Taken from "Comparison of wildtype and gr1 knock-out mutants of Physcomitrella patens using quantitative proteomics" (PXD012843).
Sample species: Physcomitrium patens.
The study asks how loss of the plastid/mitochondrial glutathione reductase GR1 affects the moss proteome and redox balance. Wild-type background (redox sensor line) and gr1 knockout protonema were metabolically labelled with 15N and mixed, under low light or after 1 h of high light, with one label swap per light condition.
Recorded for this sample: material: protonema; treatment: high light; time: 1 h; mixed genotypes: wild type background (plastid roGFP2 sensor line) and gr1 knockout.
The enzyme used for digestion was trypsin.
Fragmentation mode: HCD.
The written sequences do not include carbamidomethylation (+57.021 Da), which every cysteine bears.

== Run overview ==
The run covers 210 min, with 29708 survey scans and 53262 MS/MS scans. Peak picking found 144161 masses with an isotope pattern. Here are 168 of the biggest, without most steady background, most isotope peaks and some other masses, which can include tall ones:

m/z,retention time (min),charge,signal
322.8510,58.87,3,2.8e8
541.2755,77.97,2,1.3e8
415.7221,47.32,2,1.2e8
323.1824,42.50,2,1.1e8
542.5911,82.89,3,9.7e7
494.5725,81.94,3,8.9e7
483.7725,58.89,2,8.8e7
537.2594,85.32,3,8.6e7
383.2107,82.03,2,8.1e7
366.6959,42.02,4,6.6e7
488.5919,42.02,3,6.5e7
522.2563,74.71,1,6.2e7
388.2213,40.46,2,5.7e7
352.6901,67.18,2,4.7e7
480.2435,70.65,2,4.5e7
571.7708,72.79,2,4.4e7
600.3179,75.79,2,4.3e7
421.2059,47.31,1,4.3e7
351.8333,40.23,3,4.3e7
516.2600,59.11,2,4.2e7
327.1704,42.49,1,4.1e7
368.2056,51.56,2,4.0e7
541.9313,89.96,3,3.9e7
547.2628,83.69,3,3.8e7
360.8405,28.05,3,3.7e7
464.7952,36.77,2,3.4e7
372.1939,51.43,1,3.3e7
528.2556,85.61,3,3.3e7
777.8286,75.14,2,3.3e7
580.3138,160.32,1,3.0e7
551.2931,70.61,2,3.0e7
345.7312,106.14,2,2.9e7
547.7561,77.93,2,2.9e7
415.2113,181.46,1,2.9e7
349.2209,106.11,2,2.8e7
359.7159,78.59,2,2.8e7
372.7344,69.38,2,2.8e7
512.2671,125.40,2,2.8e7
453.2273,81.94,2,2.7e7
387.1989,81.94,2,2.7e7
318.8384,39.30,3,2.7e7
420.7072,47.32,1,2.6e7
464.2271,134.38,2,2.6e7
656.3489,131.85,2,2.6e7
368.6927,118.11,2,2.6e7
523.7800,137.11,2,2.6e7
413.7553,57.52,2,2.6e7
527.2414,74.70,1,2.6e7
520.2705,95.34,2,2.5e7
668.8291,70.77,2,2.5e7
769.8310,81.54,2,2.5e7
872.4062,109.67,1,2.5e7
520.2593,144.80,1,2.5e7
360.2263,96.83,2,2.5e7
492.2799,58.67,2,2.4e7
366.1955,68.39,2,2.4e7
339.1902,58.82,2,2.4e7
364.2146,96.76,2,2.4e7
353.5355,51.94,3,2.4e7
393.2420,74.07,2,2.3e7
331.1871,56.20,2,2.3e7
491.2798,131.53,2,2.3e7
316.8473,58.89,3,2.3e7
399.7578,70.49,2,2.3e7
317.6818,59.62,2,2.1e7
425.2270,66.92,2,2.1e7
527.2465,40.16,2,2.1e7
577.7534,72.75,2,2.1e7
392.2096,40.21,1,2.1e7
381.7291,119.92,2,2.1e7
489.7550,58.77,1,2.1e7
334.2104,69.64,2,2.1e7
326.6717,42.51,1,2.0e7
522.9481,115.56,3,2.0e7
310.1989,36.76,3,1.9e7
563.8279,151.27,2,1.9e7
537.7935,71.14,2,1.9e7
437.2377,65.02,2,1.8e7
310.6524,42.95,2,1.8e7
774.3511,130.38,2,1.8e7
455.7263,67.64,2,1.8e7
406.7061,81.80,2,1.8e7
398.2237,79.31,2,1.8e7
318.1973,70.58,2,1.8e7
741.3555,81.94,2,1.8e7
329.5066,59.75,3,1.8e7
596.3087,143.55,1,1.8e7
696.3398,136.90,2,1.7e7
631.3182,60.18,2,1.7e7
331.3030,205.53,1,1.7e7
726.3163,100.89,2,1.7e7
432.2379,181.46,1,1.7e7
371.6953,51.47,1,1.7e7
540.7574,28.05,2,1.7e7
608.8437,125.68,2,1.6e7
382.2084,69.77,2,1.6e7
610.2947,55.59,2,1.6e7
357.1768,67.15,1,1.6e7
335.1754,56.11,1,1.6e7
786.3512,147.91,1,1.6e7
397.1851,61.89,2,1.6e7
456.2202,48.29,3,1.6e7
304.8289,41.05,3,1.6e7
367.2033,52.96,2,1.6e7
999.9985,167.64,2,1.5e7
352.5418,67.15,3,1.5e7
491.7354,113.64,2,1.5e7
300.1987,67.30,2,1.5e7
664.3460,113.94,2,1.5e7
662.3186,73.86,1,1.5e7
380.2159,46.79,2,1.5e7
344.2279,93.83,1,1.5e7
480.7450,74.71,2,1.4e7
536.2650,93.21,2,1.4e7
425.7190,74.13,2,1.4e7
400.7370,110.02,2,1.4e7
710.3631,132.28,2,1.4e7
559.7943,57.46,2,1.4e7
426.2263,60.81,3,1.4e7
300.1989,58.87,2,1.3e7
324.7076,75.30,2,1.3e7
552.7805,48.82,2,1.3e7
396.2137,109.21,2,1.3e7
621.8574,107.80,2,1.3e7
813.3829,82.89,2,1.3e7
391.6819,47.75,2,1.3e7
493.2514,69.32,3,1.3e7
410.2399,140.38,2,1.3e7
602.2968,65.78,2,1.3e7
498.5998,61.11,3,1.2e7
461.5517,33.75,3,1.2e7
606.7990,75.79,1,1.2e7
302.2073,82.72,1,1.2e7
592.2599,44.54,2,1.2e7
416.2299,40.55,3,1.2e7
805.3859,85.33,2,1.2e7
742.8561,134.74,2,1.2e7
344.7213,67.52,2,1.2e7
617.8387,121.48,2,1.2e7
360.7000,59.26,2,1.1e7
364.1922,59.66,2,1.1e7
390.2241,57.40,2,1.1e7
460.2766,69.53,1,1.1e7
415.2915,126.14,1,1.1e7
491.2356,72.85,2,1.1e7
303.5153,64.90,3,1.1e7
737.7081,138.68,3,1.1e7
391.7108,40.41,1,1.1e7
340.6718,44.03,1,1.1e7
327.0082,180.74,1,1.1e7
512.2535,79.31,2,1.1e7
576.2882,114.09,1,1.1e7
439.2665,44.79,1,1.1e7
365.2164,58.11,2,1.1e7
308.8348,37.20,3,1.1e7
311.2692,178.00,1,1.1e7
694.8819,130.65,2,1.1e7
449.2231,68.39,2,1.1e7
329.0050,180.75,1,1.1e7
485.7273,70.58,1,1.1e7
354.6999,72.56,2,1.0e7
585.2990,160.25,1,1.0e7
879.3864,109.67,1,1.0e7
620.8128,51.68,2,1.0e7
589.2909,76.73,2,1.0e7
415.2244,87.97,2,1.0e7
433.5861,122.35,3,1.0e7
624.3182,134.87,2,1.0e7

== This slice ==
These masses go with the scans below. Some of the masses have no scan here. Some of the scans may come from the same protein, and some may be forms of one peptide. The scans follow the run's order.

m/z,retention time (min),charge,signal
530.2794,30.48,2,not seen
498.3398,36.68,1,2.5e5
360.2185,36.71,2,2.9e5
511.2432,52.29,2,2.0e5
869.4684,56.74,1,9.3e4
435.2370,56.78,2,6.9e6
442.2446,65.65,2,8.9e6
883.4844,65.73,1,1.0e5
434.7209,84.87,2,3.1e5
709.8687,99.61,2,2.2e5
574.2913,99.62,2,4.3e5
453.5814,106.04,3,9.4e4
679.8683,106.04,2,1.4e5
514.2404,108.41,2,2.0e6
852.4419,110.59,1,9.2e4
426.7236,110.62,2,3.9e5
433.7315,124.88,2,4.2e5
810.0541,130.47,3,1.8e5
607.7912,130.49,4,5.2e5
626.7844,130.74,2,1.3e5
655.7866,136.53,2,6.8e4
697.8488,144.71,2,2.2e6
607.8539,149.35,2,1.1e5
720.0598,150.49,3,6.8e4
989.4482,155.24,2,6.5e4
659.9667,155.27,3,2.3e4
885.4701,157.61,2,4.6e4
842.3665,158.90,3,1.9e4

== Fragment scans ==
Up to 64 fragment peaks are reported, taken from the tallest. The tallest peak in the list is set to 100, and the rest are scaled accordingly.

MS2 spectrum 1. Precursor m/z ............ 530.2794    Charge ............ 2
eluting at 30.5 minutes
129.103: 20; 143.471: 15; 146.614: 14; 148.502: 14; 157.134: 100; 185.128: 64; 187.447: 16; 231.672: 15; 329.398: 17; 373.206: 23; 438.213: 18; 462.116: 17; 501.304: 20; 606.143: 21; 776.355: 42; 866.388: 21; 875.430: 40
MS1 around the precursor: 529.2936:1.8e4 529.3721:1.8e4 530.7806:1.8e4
Fragment matches:
129.10: y1-H2O
157.13: a2
185.13: b2
373.21: y3
438.21: y7(2+)
501.30: y4
776.36: y6
875.43: y7
Sequences that fit:
- AIVCDKPEK	0.99
From: RuBisCO large subunit-binding protein subunit alpha, chloroplastic (LOC112277020, A0A2K1IGG6)

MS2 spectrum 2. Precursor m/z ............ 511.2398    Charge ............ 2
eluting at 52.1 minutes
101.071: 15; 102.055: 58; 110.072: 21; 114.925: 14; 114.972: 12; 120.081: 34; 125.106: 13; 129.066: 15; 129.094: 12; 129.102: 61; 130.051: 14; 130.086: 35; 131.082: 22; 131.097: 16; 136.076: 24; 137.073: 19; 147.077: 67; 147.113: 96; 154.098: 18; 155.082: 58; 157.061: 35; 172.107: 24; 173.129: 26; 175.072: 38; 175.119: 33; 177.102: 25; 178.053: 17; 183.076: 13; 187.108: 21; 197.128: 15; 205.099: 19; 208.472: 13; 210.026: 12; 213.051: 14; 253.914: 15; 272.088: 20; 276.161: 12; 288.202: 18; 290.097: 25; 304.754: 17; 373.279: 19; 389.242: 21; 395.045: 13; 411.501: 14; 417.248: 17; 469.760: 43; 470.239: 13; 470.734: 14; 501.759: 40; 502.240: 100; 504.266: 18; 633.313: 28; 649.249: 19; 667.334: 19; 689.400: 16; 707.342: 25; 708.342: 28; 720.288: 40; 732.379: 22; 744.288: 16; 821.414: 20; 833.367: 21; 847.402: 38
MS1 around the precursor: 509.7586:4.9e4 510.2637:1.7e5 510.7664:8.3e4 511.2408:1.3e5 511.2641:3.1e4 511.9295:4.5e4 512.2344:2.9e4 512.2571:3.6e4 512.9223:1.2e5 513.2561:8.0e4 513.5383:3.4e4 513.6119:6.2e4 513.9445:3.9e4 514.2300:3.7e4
Fragment matches:
102.06: Imm-E
129.10: y1-H2O
130.09: y1-NH3
147.08: a2
147.11: y1
157.06: b2-H2O
175.07: b2
272.09: b3-H2O
276.16: y2
290.10: b3
389.24: y3
502.24: precursor-H2O(2+)
504.27: y4
633.31: y5
732.38: y6
847.40: y7
Sequences that fit:
- SSDVEDIEK	0.99
From: 26S proteasome regulatory subunit RPN7 (LOC112287939, A9S997)

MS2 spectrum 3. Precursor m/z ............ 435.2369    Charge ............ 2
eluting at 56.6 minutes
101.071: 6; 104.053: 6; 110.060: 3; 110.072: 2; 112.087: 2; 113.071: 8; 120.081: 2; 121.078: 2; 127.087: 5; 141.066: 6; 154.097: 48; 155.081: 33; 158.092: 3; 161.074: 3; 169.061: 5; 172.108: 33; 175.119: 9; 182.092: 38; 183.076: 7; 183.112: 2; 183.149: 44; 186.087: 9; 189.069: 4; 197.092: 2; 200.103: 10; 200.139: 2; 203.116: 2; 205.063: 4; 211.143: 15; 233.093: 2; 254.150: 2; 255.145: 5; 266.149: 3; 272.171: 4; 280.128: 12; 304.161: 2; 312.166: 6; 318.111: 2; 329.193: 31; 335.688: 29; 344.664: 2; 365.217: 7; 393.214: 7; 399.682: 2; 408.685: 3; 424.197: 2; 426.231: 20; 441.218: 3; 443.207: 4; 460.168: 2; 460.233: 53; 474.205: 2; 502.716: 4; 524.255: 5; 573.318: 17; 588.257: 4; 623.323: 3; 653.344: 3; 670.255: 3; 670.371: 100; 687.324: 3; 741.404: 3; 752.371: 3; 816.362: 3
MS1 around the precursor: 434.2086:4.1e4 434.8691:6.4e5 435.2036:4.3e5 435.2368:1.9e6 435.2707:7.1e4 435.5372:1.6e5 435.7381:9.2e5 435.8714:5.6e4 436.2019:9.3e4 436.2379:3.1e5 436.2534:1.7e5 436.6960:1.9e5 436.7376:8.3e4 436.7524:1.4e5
Fragment matches:
101.07: a1
104.05: Imm-M
112.09: Imm-R-NH3
127.09: internal GP-CO
155.08: internal GP
158.09: y1-NH3
161.07: internal MG-CO
172.11: a2
175.12: y1
182.09: b2-H2O
183.08: b2-NH3
183.15: internal PI-CO
189.07: internal MG
200.10: b2
211.14: internal PI
255.15: y2-NH3
272.17: y2
280.13: b3-NH3
312.17: y3-NH3
329.19: y3
335.69: y6(2+)
393.21: b4-NH3
426.23: precursor-H2O(2+)
443.21: y4-NH3
460.23: y4
524.26: b5-NH3
573.32: y5
653.34: y6-NH3
670.37: y6
741.40: y7
Sequences that fit:
- QAPIMGPR	0.99
From: a variant or close relative of Uncharacterized protein (LOC112286609, A9SL09)

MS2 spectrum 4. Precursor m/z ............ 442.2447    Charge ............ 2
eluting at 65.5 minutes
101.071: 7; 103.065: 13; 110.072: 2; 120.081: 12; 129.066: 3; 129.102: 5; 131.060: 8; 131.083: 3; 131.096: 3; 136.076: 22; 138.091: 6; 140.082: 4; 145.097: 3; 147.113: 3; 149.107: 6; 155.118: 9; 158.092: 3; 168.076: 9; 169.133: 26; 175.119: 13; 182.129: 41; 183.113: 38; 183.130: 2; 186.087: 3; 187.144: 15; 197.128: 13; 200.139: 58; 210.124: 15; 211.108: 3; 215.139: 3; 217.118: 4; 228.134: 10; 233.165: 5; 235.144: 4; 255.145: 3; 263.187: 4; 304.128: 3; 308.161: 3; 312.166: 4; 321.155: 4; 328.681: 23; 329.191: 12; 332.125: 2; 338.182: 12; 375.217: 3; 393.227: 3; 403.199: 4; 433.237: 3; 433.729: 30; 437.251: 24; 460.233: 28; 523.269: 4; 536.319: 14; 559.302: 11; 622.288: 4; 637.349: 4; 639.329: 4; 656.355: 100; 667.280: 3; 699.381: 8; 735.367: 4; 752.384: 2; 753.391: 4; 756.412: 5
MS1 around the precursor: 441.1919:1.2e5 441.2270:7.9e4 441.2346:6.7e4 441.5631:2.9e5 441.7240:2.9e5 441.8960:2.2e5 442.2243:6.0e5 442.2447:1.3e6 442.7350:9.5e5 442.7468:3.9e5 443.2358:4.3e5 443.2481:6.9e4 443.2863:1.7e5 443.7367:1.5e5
Fragment matches:
101.07: a1
158.09: y1-NH3
169.13: internal VP-CO
175.12: y1
197.13: internal VP
200.14: a2
210.12: b2-H2O
211.11: b2-NH3
228.13: b2
255.15: y2-NH3
308.16: b3-NH3
312.17: y3-NH3
328.68: y6(2+)
329.19: y3
433.24: precursor-H2O(2+)
433.73: precursor-NH3(2+)
460.23: y4
559.30: y5
639.33: y6-NH3
656.36: y6
Sequences that fit:
- QVPVMGPR	0.99
From: Uncharacterized protein (LOC112286609, A9SL09)

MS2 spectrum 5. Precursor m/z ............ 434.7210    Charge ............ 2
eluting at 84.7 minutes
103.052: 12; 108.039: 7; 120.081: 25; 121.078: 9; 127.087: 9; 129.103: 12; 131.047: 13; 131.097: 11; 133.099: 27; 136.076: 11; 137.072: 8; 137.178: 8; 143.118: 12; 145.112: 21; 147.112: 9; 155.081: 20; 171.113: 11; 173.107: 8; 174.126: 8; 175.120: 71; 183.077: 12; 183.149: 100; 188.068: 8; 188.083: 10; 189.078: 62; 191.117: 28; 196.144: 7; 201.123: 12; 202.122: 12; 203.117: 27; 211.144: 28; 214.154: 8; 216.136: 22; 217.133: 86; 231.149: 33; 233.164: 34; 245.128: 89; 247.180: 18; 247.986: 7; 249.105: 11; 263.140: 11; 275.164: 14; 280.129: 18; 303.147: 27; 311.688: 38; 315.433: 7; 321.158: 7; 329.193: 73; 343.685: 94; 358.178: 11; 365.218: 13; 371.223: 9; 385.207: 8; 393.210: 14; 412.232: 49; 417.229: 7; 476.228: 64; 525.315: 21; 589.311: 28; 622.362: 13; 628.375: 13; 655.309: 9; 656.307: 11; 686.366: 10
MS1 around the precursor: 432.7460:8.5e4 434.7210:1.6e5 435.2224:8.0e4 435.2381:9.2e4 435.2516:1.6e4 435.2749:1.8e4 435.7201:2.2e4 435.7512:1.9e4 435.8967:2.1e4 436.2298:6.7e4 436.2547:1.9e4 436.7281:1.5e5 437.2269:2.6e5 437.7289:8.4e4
Fragment matches:
155.08: a2
175.12: y1
183.08: b2
280.13: b3
311.69: y6-CH4SO(2+)
329.19: y3
343.69: y6(2+)
358.18: internal PIM[Oxidation]
365.22: a4
393.21: b4
412.23: y4-CH4SO
476.23: y4
525.32: y5-CH4SO
589.31: y5
686.37: y6
Sequences that fit:
- [Gln->pyro-Glu]-QAPIM[Oxidation]GPR	0.99
From: a variant or close relative of Uncharacterized protein (LOC112286609, A9SL09)

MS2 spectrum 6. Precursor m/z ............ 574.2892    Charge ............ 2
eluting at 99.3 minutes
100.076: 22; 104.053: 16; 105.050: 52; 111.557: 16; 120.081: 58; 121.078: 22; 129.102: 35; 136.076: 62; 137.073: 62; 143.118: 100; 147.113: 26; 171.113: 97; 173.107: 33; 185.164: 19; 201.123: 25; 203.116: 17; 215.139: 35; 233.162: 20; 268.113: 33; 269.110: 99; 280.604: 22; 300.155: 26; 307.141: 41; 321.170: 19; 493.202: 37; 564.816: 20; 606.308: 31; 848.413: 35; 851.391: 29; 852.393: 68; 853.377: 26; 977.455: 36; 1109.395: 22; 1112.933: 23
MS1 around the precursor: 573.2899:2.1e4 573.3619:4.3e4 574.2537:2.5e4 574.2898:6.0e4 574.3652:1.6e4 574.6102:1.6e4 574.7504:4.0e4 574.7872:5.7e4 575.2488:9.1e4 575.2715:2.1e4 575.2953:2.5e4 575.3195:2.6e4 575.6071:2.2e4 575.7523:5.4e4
Fragment matches:
129.10: y1-H2O
143.12: a2
147.11: y1
171.11: b2
300.16: b3
307.14: y2
493.20: y4
848.41: y7
977.46: y8
Sequences that fit:
- AVEELLADCK	0.99
From: Amine oxidase domain-containing protein (LOC112274656, A0A2K1L2B8)

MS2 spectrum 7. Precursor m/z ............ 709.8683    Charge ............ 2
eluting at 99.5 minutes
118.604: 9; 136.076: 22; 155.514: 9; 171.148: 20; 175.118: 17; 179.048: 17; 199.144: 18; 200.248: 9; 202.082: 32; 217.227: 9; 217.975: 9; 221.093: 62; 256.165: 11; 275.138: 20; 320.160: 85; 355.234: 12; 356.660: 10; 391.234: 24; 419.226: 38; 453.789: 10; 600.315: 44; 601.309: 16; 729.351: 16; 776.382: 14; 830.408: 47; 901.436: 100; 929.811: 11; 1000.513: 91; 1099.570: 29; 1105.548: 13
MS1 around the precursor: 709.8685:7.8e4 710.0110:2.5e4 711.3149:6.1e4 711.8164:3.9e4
Fragment matches:
136.08: Imm-Y
171.15: internal VV-CO
175.12: y1
199.14: internal VV
221.09: b2
256.17: internal GVV
320.16: b3
355.23: internal GVVV
356.66: y7-NH3(2+)
391.23: a4
419.23: b4
600.32: y6
729.35: y7
830.41: y8
901.44: y9
1000.51: y10
1099.57: y11
Sequences that fit:
- YGVVVATEGPEAAR	0.99
From: Amine oxidase domain-containing protein (LOC112274656, A0A2K1L2B8)

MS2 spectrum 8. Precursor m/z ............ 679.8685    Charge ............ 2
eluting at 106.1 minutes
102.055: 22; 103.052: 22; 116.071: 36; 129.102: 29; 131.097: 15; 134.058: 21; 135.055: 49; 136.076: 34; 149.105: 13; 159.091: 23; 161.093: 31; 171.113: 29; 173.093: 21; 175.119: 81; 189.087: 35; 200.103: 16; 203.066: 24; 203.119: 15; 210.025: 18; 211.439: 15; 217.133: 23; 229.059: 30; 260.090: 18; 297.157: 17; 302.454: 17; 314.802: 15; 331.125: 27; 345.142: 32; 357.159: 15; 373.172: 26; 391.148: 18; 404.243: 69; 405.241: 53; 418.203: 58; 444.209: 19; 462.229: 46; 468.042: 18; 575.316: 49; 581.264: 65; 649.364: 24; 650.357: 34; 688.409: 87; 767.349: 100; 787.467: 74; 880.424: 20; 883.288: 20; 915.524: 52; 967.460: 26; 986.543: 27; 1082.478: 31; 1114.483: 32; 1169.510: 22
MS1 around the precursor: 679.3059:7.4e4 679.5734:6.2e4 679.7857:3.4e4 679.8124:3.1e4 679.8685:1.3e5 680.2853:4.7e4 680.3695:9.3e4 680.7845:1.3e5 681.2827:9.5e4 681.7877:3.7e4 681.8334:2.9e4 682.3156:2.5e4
Fragment matches:
102.06: Imm-E
171.11: b2
175.12: y1
260.09: internal GSD
331.13: internal GSDA
373.17: b4
444.21: b5
462.23: y4
575.32: y5
787.47: y7
915.52: y8
Sequences that fit:
- IGSDAQVIIGTER	0.99
From: non-reducing end alpha-L-arabinofuranosidase (LOC112293280, A0A2K1J833)

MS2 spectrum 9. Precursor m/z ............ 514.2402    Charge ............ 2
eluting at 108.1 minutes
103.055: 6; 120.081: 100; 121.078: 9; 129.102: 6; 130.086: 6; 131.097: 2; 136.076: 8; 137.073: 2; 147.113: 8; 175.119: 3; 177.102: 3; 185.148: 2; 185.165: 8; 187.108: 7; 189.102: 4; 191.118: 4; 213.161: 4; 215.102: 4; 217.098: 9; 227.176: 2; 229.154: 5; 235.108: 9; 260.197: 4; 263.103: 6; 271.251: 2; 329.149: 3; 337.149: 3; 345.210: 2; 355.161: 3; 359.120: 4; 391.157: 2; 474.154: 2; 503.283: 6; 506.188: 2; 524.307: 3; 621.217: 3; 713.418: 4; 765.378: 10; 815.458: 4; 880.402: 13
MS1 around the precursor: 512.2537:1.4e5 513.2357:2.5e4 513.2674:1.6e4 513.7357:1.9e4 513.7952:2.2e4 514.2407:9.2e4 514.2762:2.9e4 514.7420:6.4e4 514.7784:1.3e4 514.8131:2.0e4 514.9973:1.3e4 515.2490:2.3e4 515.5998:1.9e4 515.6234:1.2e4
Fragment matches:
120.08: Imm-F
129.10: y1-H2O
130.09: y1-NH3
147.11: y1
235.11: a2
260.20: y2
263.10: b2
359.12: internal DEN
506.19: internal DENF
621.22: b5
765.38: y6
880.40: y7
Sequences that fit:
- FDDENFIK	0.98
From: Peptidyl-prolyl cis-trans isomerase (LOC112286378, A0A7I4FBW4)

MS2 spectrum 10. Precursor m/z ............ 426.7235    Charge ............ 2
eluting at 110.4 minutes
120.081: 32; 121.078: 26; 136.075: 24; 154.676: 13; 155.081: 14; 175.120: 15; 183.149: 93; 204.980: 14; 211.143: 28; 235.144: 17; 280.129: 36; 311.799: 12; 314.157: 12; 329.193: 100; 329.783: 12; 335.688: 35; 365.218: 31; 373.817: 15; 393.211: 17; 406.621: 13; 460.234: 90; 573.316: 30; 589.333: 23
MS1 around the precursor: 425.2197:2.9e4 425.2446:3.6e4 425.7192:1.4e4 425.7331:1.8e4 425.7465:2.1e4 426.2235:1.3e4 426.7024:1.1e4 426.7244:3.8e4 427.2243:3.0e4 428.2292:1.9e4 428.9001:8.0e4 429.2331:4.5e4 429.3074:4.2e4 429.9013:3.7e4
Against scan 5, the neutral mass is about 16.00 Da lighter. Recurring here: that scan's b3, b4, y1 and y3. Moved by the same mass, divided by the ion's charge: scan 5's y4 to 460.23, y5 to 573.32, y6(2+) to 335.69.
Fragment matches:
155.08: a2
175.12: y1
183.15: internal PI-CO
211.14: internal PI
280.13: b3
329.19: y3
335.69: y6(2+)
365.22: a4
393.21: b4
460.23: y4
573.32: y5
Sequences that fit:
- [Gln->pyro-Glu]-QAPIMGPR	0.99
From: a variant or close relative of Uncharacterized protein (LOC112286609, A9SL09)

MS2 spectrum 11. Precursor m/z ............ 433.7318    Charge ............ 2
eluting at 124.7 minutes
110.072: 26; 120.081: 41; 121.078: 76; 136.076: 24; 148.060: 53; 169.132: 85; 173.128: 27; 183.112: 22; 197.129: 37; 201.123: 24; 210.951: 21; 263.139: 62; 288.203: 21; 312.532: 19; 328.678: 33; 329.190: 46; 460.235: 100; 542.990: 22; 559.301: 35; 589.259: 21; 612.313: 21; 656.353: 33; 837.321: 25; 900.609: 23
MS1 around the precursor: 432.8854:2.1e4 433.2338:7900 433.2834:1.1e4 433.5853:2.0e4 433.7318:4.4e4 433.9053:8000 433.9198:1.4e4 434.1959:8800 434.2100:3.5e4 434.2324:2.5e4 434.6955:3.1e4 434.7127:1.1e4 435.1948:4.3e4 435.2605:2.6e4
Against scan 4, this peptide measures about 17.03 Da lighter. Shared peaks include scan 4's y3, y4, y5, y6 and y6(2+).
Fragment matches:
183.11: a2
328.68: y6(2+)
329.19: y3
460.24: y4
559.30: y5
656.35: y6
Sequences that fit:
- [Gln->pyro-Glu]-QVPVMGPR	0.99
From: Uncharacterized protein (LOC112286609, A9SL09)

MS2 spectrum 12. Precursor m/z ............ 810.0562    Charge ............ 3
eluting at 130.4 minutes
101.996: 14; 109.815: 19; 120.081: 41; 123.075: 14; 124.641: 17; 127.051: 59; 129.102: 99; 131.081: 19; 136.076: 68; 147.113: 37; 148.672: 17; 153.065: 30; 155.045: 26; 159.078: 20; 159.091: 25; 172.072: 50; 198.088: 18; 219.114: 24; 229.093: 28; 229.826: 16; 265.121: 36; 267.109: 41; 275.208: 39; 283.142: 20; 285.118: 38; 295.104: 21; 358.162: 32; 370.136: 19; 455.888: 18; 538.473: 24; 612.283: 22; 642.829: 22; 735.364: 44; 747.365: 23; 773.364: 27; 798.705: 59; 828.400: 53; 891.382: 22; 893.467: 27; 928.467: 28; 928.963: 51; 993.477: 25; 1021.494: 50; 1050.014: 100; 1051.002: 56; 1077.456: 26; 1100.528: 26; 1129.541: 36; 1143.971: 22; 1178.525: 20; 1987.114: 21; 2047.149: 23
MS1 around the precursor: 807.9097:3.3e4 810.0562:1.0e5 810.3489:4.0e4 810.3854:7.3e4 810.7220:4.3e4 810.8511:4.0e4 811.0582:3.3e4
Fragment matches:
120.08: Imm-F
129.10: y1-H2O
147.11: y1
155.05: b2-NH3
159.09: Imm-W
172.07: b2
229.09: b3
275.21: y2
370.14: b5-NH3
735.36: y12(2+)
828.40: y13(2+)
893.47: y7
928.47: y15(2+)
928.96: y15(2+) 13C
1021.49: y17(2+)
1050.01: y18(2+)
1077.46: b20(2+)
1100.53: y19(2+)
Sequences that fit:
- GNGTGGESIWGEKFDDENFIKK	0.90
From: Peptidyl-prolyl cis-trans isomerase (LOC112286378, A0A7I4FBW4)

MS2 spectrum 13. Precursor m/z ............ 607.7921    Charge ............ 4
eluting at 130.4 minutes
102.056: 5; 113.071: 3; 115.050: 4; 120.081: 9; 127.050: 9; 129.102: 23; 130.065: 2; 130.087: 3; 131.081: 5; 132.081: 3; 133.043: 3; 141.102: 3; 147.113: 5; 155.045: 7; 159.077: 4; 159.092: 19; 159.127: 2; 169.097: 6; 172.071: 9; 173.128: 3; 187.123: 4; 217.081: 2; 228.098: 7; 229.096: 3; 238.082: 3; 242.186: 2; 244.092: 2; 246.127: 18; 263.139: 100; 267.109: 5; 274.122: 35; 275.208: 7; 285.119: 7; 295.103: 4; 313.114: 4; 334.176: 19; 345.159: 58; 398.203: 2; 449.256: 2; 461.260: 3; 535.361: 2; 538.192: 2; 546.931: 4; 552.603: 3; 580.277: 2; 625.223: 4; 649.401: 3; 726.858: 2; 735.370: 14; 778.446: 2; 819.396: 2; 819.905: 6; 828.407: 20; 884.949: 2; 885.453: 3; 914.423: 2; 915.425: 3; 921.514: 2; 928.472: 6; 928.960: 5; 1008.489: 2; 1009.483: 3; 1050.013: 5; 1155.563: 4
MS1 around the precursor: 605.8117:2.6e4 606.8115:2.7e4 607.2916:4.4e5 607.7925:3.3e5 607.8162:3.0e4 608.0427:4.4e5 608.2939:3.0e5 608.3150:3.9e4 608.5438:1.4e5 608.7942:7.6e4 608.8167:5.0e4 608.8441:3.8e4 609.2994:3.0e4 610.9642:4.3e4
The same neutral mass as scan 12, at another charge and at about the same time. Shared peaks include scan 12's b2, b3, y1, y2, y12(2+), y13(2+), y15(2+) and y18(2+).
Fragment matches:
102.06: Imm-E
120.08: Imm-F
129.10: y1-H2O
130.09: y1-NH3
147.11: y1
155.05: b2-NH3
159.09: Imm-W
172.07: b2
229.10: b3
244.09: internal GGE
275.21: y2
313.11: b4-NH3
535.36: y4
552.60: y13(3+)
649.40: y5
726.86: y12-NH3(2+)
735.37: y12(2+)
778.45: y6
819.40: y13-H2O(2+)
819.91: y13-NH3(2+)
828.41: y13(2+)
884.95: y14(2+)
885.45: y14(2+) 13C
928.47: y15(2+)
1008.49: y8
1050.01: y18(2+)
1155.56: y9
Sequences that fit:
- GNGTGGESIWGEKFDDENFIKK	0.99
From: Peptidyl-prolyl cis-trans isomerase (LOC112286378, A0A7I4FBW4)

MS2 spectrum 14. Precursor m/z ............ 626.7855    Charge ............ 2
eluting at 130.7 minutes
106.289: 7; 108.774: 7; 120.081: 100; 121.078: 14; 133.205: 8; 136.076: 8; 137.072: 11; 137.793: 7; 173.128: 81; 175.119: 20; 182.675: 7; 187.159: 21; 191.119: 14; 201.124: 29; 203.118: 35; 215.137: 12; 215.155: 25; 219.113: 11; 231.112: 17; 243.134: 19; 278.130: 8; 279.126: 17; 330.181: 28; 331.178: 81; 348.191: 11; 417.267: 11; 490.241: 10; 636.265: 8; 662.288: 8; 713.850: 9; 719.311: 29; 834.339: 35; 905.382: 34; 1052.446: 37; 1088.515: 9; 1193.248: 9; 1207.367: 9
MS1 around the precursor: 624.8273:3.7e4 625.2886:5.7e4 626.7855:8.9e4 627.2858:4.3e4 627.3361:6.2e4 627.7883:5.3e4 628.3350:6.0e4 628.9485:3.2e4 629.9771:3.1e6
Fragment matches:
120.08: Imm-F
173.13: a2
175.12: y1
191.12: internal FA-CO
201.12: b2
219.11: internal FA
330.18: b3-H2O
348.19: b3
490.24: y3
662.29: y5
719.31: y6
834.34: y7
905.38: y8
1052.45: y9
Sequences that fit:
- SLFADGGDWER	0.99
From: 26S proteasome regulatory subunit RPN7 (LOC112287939, A9S997)

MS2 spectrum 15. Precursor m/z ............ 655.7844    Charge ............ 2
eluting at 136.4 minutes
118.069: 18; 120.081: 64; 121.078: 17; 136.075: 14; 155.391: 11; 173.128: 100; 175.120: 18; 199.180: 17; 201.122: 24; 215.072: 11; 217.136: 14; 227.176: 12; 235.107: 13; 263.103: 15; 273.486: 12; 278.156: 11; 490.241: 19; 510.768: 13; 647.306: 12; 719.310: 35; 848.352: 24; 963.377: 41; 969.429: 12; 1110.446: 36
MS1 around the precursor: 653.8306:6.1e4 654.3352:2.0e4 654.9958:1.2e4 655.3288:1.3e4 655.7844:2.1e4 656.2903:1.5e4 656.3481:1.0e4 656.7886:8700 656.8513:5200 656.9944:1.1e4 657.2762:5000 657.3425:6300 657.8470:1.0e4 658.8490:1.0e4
Fragment matches:
120.08: Imm-F
173.13: a2
175.12: y1
201.12: b2
235.11: internal FD-CO
263.10: internal FD
490.24: y3
719.31: y6
848.35: y7
963.38: y8
1110.45: y9
Sequences that fit:
- SLFDEGGDWER	0.99
From: a variant or close relative of 26S proteasome regulatory subunit RPN7 (LOC112287939, A9S997)

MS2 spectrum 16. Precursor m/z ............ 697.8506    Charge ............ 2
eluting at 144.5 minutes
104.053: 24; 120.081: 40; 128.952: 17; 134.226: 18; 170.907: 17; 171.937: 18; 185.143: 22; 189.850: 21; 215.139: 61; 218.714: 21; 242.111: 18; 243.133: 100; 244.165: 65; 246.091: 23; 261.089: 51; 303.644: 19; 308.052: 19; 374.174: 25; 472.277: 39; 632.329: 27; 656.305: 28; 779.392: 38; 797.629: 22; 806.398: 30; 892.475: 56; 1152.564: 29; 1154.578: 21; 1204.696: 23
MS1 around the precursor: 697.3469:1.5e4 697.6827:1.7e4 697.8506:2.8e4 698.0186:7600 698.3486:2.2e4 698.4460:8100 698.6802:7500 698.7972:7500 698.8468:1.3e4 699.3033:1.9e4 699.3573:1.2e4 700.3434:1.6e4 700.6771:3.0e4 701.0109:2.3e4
Fragment matches:
104.05: Imm-M
120.08: Imm-F
215.14: a2
243.13: b2
244.17: y2
261.09: internal EM
374.17: b3
632.33: y6
779.39: y7
892.48: y8
1152.56: y10
Sequences that fit:
- IEMELFADTTPK	0.99
From: Peptidyl-prolyl cis-trans isomerase (LOC112286378, A0A7I4FBW4)

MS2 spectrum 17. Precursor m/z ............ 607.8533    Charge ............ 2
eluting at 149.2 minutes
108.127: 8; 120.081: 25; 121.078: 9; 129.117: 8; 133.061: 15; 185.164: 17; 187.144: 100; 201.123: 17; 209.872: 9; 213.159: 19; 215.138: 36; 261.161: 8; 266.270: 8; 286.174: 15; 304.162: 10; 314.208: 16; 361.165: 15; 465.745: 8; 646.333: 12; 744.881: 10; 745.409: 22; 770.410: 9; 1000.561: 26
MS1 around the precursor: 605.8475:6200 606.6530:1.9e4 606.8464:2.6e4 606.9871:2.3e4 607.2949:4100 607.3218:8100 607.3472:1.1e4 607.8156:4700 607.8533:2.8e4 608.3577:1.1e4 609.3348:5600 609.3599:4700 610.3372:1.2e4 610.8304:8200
Fragment matches:
185.16: internal LV-CO
187.14: a2
213.16: internal LV
215.14: b2
286.17: b3
646.33: y5
745.41: y6
1000.56: y9
Sequences that fit:
- TIAALVEELQK	0.90
From: RuBisCO large subunit-binding protein subunit alpha, chloroplastic (LOC112277020, A0A2K1IGG6)

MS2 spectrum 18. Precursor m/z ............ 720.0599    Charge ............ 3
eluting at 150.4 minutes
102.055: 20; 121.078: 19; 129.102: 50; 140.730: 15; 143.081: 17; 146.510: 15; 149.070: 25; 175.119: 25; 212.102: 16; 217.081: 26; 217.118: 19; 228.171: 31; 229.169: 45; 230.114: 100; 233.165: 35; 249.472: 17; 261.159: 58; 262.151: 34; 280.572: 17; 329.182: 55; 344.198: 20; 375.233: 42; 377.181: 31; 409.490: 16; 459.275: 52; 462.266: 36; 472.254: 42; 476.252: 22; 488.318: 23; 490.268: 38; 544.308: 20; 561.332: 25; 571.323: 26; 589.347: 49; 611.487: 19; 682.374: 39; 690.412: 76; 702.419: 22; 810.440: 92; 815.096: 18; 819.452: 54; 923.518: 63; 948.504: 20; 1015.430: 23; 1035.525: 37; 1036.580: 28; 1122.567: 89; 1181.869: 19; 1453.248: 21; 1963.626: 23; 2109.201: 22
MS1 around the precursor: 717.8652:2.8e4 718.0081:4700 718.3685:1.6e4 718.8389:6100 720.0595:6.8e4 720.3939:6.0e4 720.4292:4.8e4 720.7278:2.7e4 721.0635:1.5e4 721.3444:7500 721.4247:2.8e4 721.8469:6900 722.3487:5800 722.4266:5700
Fragment matches:
102.06: Imm-E
143.08: b2
175.12: y1
262.15: y2
375.23: y3
462.27: b9(2+)
488.32: y4
690.41: y6
810.44: b8
819.45: y7
923.52: b9
948.50: y8
1035.53: y9
1122.57: y10
Sequences that fit:
- AAVKPVDEILSSEETTILSR	0.99
From: Amine oxidase domain-containing protein (LOC112274656, A0A2K1L2B8)

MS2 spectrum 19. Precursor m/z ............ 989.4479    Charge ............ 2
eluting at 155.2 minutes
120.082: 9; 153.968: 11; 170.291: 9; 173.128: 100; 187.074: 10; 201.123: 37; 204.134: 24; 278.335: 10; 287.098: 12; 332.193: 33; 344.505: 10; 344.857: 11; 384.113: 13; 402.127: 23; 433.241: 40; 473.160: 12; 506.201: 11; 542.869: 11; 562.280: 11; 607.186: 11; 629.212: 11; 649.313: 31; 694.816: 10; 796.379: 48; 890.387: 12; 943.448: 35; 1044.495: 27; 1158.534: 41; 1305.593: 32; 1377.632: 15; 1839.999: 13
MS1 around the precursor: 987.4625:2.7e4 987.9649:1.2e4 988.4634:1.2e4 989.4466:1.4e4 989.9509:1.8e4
Fragment matches:
120.08: Imm-F
173.13: a2
201.12: b2
204.13: y2
287.10: internal GGGD
332.19: y4
433.24: y5
562.28: y6
649.31: y7
796.38: y8
943.45: y9
1044.50: y10
1158.53: y11
1305.59: y12
Sequences that fit:
- TVGGGDDAFNTFFSETGAGK	0.99
From: a variant or close relative of Tubulin alpha chain (LOC112281111, A0A2K1KLU8)

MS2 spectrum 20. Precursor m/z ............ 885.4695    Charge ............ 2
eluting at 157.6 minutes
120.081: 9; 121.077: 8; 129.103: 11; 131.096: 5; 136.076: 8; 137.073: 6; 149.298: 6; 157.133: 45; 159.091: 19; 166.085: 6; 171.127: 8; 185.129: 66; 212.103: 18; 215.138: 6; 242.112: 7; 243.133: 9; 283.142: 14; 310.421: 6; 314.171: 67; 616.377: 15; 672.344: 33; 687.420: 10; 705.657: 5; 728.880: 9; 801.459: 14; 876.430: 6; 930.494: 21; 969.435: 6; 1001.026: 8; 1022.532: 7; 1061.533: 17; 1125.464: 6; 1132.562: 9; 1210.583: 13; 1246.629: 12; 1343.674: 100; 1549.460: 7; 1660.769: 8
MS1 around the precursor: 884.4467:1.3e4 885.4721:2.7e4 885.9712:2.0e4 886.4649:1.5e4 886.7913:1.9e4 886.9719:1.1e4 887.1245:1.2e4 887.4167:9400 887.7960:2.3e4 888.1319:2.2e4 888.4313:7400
Fragment matches:
157.13: a2
185.13: b2
212.10: internal PN
215.14: internal IE-CO
243.13: internal IE
283.14: internal PNA
314.17: b3
616.38: y6
672.34: y13(2+)
687.42: y7
728.88: y14(2+)
801.46: y8
930.49: y9
1061.53: y10
1132.56: y11
1246.63: y12
1343.67: y13
Sequences that fit:
- AIELPNAMENAGASLIR	0.99
From: a variant or close relative of RuBisCO large subunit-binding protein subunit alpha, chloroplastic (LOC112277020, A0A2K1IGG6)

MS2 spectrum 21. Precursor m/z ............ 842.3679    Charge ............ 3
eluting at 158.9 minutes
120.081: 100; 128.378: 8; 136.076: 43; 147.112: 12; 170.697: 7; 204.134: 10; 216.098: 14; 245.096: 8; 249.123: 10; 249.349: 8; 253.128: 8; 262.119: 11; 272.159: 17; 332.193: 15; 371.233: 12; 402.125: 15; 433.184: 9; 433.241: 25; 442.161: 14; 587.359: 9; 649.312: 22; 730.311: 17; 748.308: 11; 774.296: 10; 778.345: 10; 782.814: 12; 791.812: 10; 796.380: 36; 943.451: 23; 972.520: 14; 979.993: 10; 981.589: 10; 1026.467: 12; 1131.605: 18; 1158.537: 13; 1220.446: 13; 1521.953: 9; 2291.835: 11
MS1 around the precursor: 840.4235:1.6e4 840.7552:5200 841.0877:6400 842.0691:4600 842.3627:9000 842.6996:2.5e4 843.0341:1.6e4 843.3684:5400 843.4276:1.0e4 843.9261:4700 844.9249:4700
Relative to scan 19, the neutral mass is about 547.20 Da heavier. Recurring here: scan 19's y2, y4, y5, y7, y8, y9 and y11. Shifted by that mass: that scan's b2 to 748.31 (b7 here).
Fragment matches:
120.08: Imm-F
147.11: y1
204.13: y2
216.10: internal NT
245.10: b2
249.12: internal TF
262.12: internal FN
332.19: y4
433.24: y5
649.31: y7
730.31: b7-H2O
748.31: b7
796.38: y8
943.45: y9
1158.54: y11
Sequences that fit:
- M[Oxidation]PSDTTVGGGDDAFNTFFSETGAGK	0.90
From: a variant or close relative of Tubulin alpha chain (LOC112281111, A0A2K1KLU8)

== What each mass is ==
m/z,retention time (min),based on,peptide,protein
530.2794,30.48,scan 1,AIVCDKPEK,"RuBisCO large subunit-binding protein subunit alpha, chloroplastic (A0A2K1IGG6)"
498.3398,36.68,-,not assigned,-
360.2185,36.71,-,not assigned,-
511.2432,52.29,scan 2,SSDVEDIEK,26S proteasome regulatory subunit RPN7 (A9S997)
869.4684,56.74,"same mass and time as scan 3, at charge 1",QAPIMGPR,a variant or close relative of Uncharacterized protein (A9SL09)
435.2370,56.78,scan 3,QAPIMGPR,a variant or close relative of Uncharacterized protein (A9SL09)
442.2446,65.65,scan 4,QVPVMGPR,Uncharacterized protein (A9SL09)
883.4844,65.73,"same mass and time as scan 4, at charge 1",QVPVMGPR,Uncharacterized protein (A9SL09)
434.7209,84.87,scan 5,[Gln->pyro-Glu]-QAPIM[Oxidation]GPR,a variant or close relative of Uncharacterized protein (A9SL09)
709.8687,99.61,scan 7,YGVVVATEGPEAAR,Amine oxidase domain-containing protein (A0A2K1L2B8)
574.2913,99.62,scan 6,AVEELLADCK,Amine oxidase domain-containing protein (A0A2K1L2B8)
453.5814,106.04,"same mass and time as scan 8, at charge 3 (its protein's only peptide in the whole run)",IGSDAQVIIGTER,non-reducing end alpha-L-arabinofuranosidase (A0A2K1J833) (rests on one peptide)
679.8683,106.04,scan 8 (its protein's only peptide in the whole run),IGSDAQVIIGTER,non-reducing end alpha-L-arabinofuranosidase (A0A2K1J833) (rests on one peptide)
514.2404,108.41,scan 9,FDDENFIK,Peptidyl-prolyl cis-trans isomerase (A0A7I4FBW4)
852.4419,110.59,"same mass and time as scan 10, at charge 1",[Gln->pyro-Glu]-QAPIMGPR,a variant or close relative of Uncharacterized protein (A9SL09)
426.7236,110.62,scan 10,[Gln->pyro-Glu]-QAPIMGPR,a variant or close relative of Uncharacterized protein (A9SL09)
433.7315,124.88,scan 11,[Gln->pyro-Glu]-QVPVMGPR,Uncharacterized protein (A9SL09)
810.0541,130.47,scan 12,GNGTGGESIWGEKFDDENFIKK,Peptidyl-prolyl cis-trans isomerase (A0A7I4FBW4)
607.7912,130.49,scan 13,GNGTGGESIWGEKFDDENFIKK,Peptidyl-prolyl cis-trans isomerase (A0A7I4FBW4)
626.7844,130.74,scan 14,SLFADGGDWER,26S proteasome regulatory subunit RPN7 (A9S997)
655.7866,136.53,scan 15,SLFDEGGDWER,a variant or close relative of 26S proteasome regulatory subunit RPN7 (A9S997)
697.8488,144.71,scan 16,IEMELFADTTPK,Peptidyl-prolyl cis-trans isomerase (A0A7I4FBW4)
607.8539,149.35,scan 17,TIAALVEELQK,"RuBisCO large subunit-binding protein subunit alpha, chloroplastic (A0A2K1IGG6)"
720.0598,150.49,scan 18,AAVKPVDEILSSEETTILSR,Amine oxidase domain-containing protein (A0A2K1L2B8)
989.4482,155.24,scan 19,TVGGGDDAFNTFFSETGAGK,a variant or close relative of Tubulin alpha chain (A0A2K1KLU8)
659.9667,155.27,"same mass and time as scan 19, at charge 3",TVGGGDDAFNTFFSETGAGK,a variant or close relative of Tubulin alpha chain (A0A2K1KLU8)
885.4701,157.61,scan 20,AIELPNAMENAGASLIR,"a variant or close relative of RuBisCO large subunit-binding protein subunit alpha, chloroplastic (A0A2K1IGG6)"
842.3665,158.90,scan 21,M[Oxidation]PSDTTVGGGDDAFNTFFSETGAGK,a variant or close relative of Tubulin alpha chain (A0A2K1KLU8)

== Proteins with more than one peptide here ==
- Scans 1, 17 and 20: 3 peptides of RuBisCO large subunit-binding protein subunit alpha, chloroplastic (LOC112277020, A0A2K1IGG6) or of its close relatives.
- Scans 2, 14 and 15: 3 peptides of 26S proteasome regulatory subunit RPN7 (LOC112287939, A9S997) or of its close relatives.
- Scans 3, 4, 5, 10 and 11: 2 peptides of Uncharacterized protein (LOC112286609, A9SL09) or of its close relatives.
- Scans 6, 7 and 18: 3 peptides of Amine oxidase domain-containing protein (LOC112274656, A0A2K1L2B8). These scans cover residues 244-263, 365-378 and 534-543 of its 548 residues.
- Scans 9, 12, 13 and 16: 3 peptides of Peptidyl-prolyl cis-trans isomerase (LOC112286378, A0A7I4FBW4). These scans cover residues 51-62 and 108-129 of its 202 residues.
- Scans 19 and 21: 2 peptides of Tubulin alpha chain (LOC112281111, A0A2K1KLU8) or of its close relatives.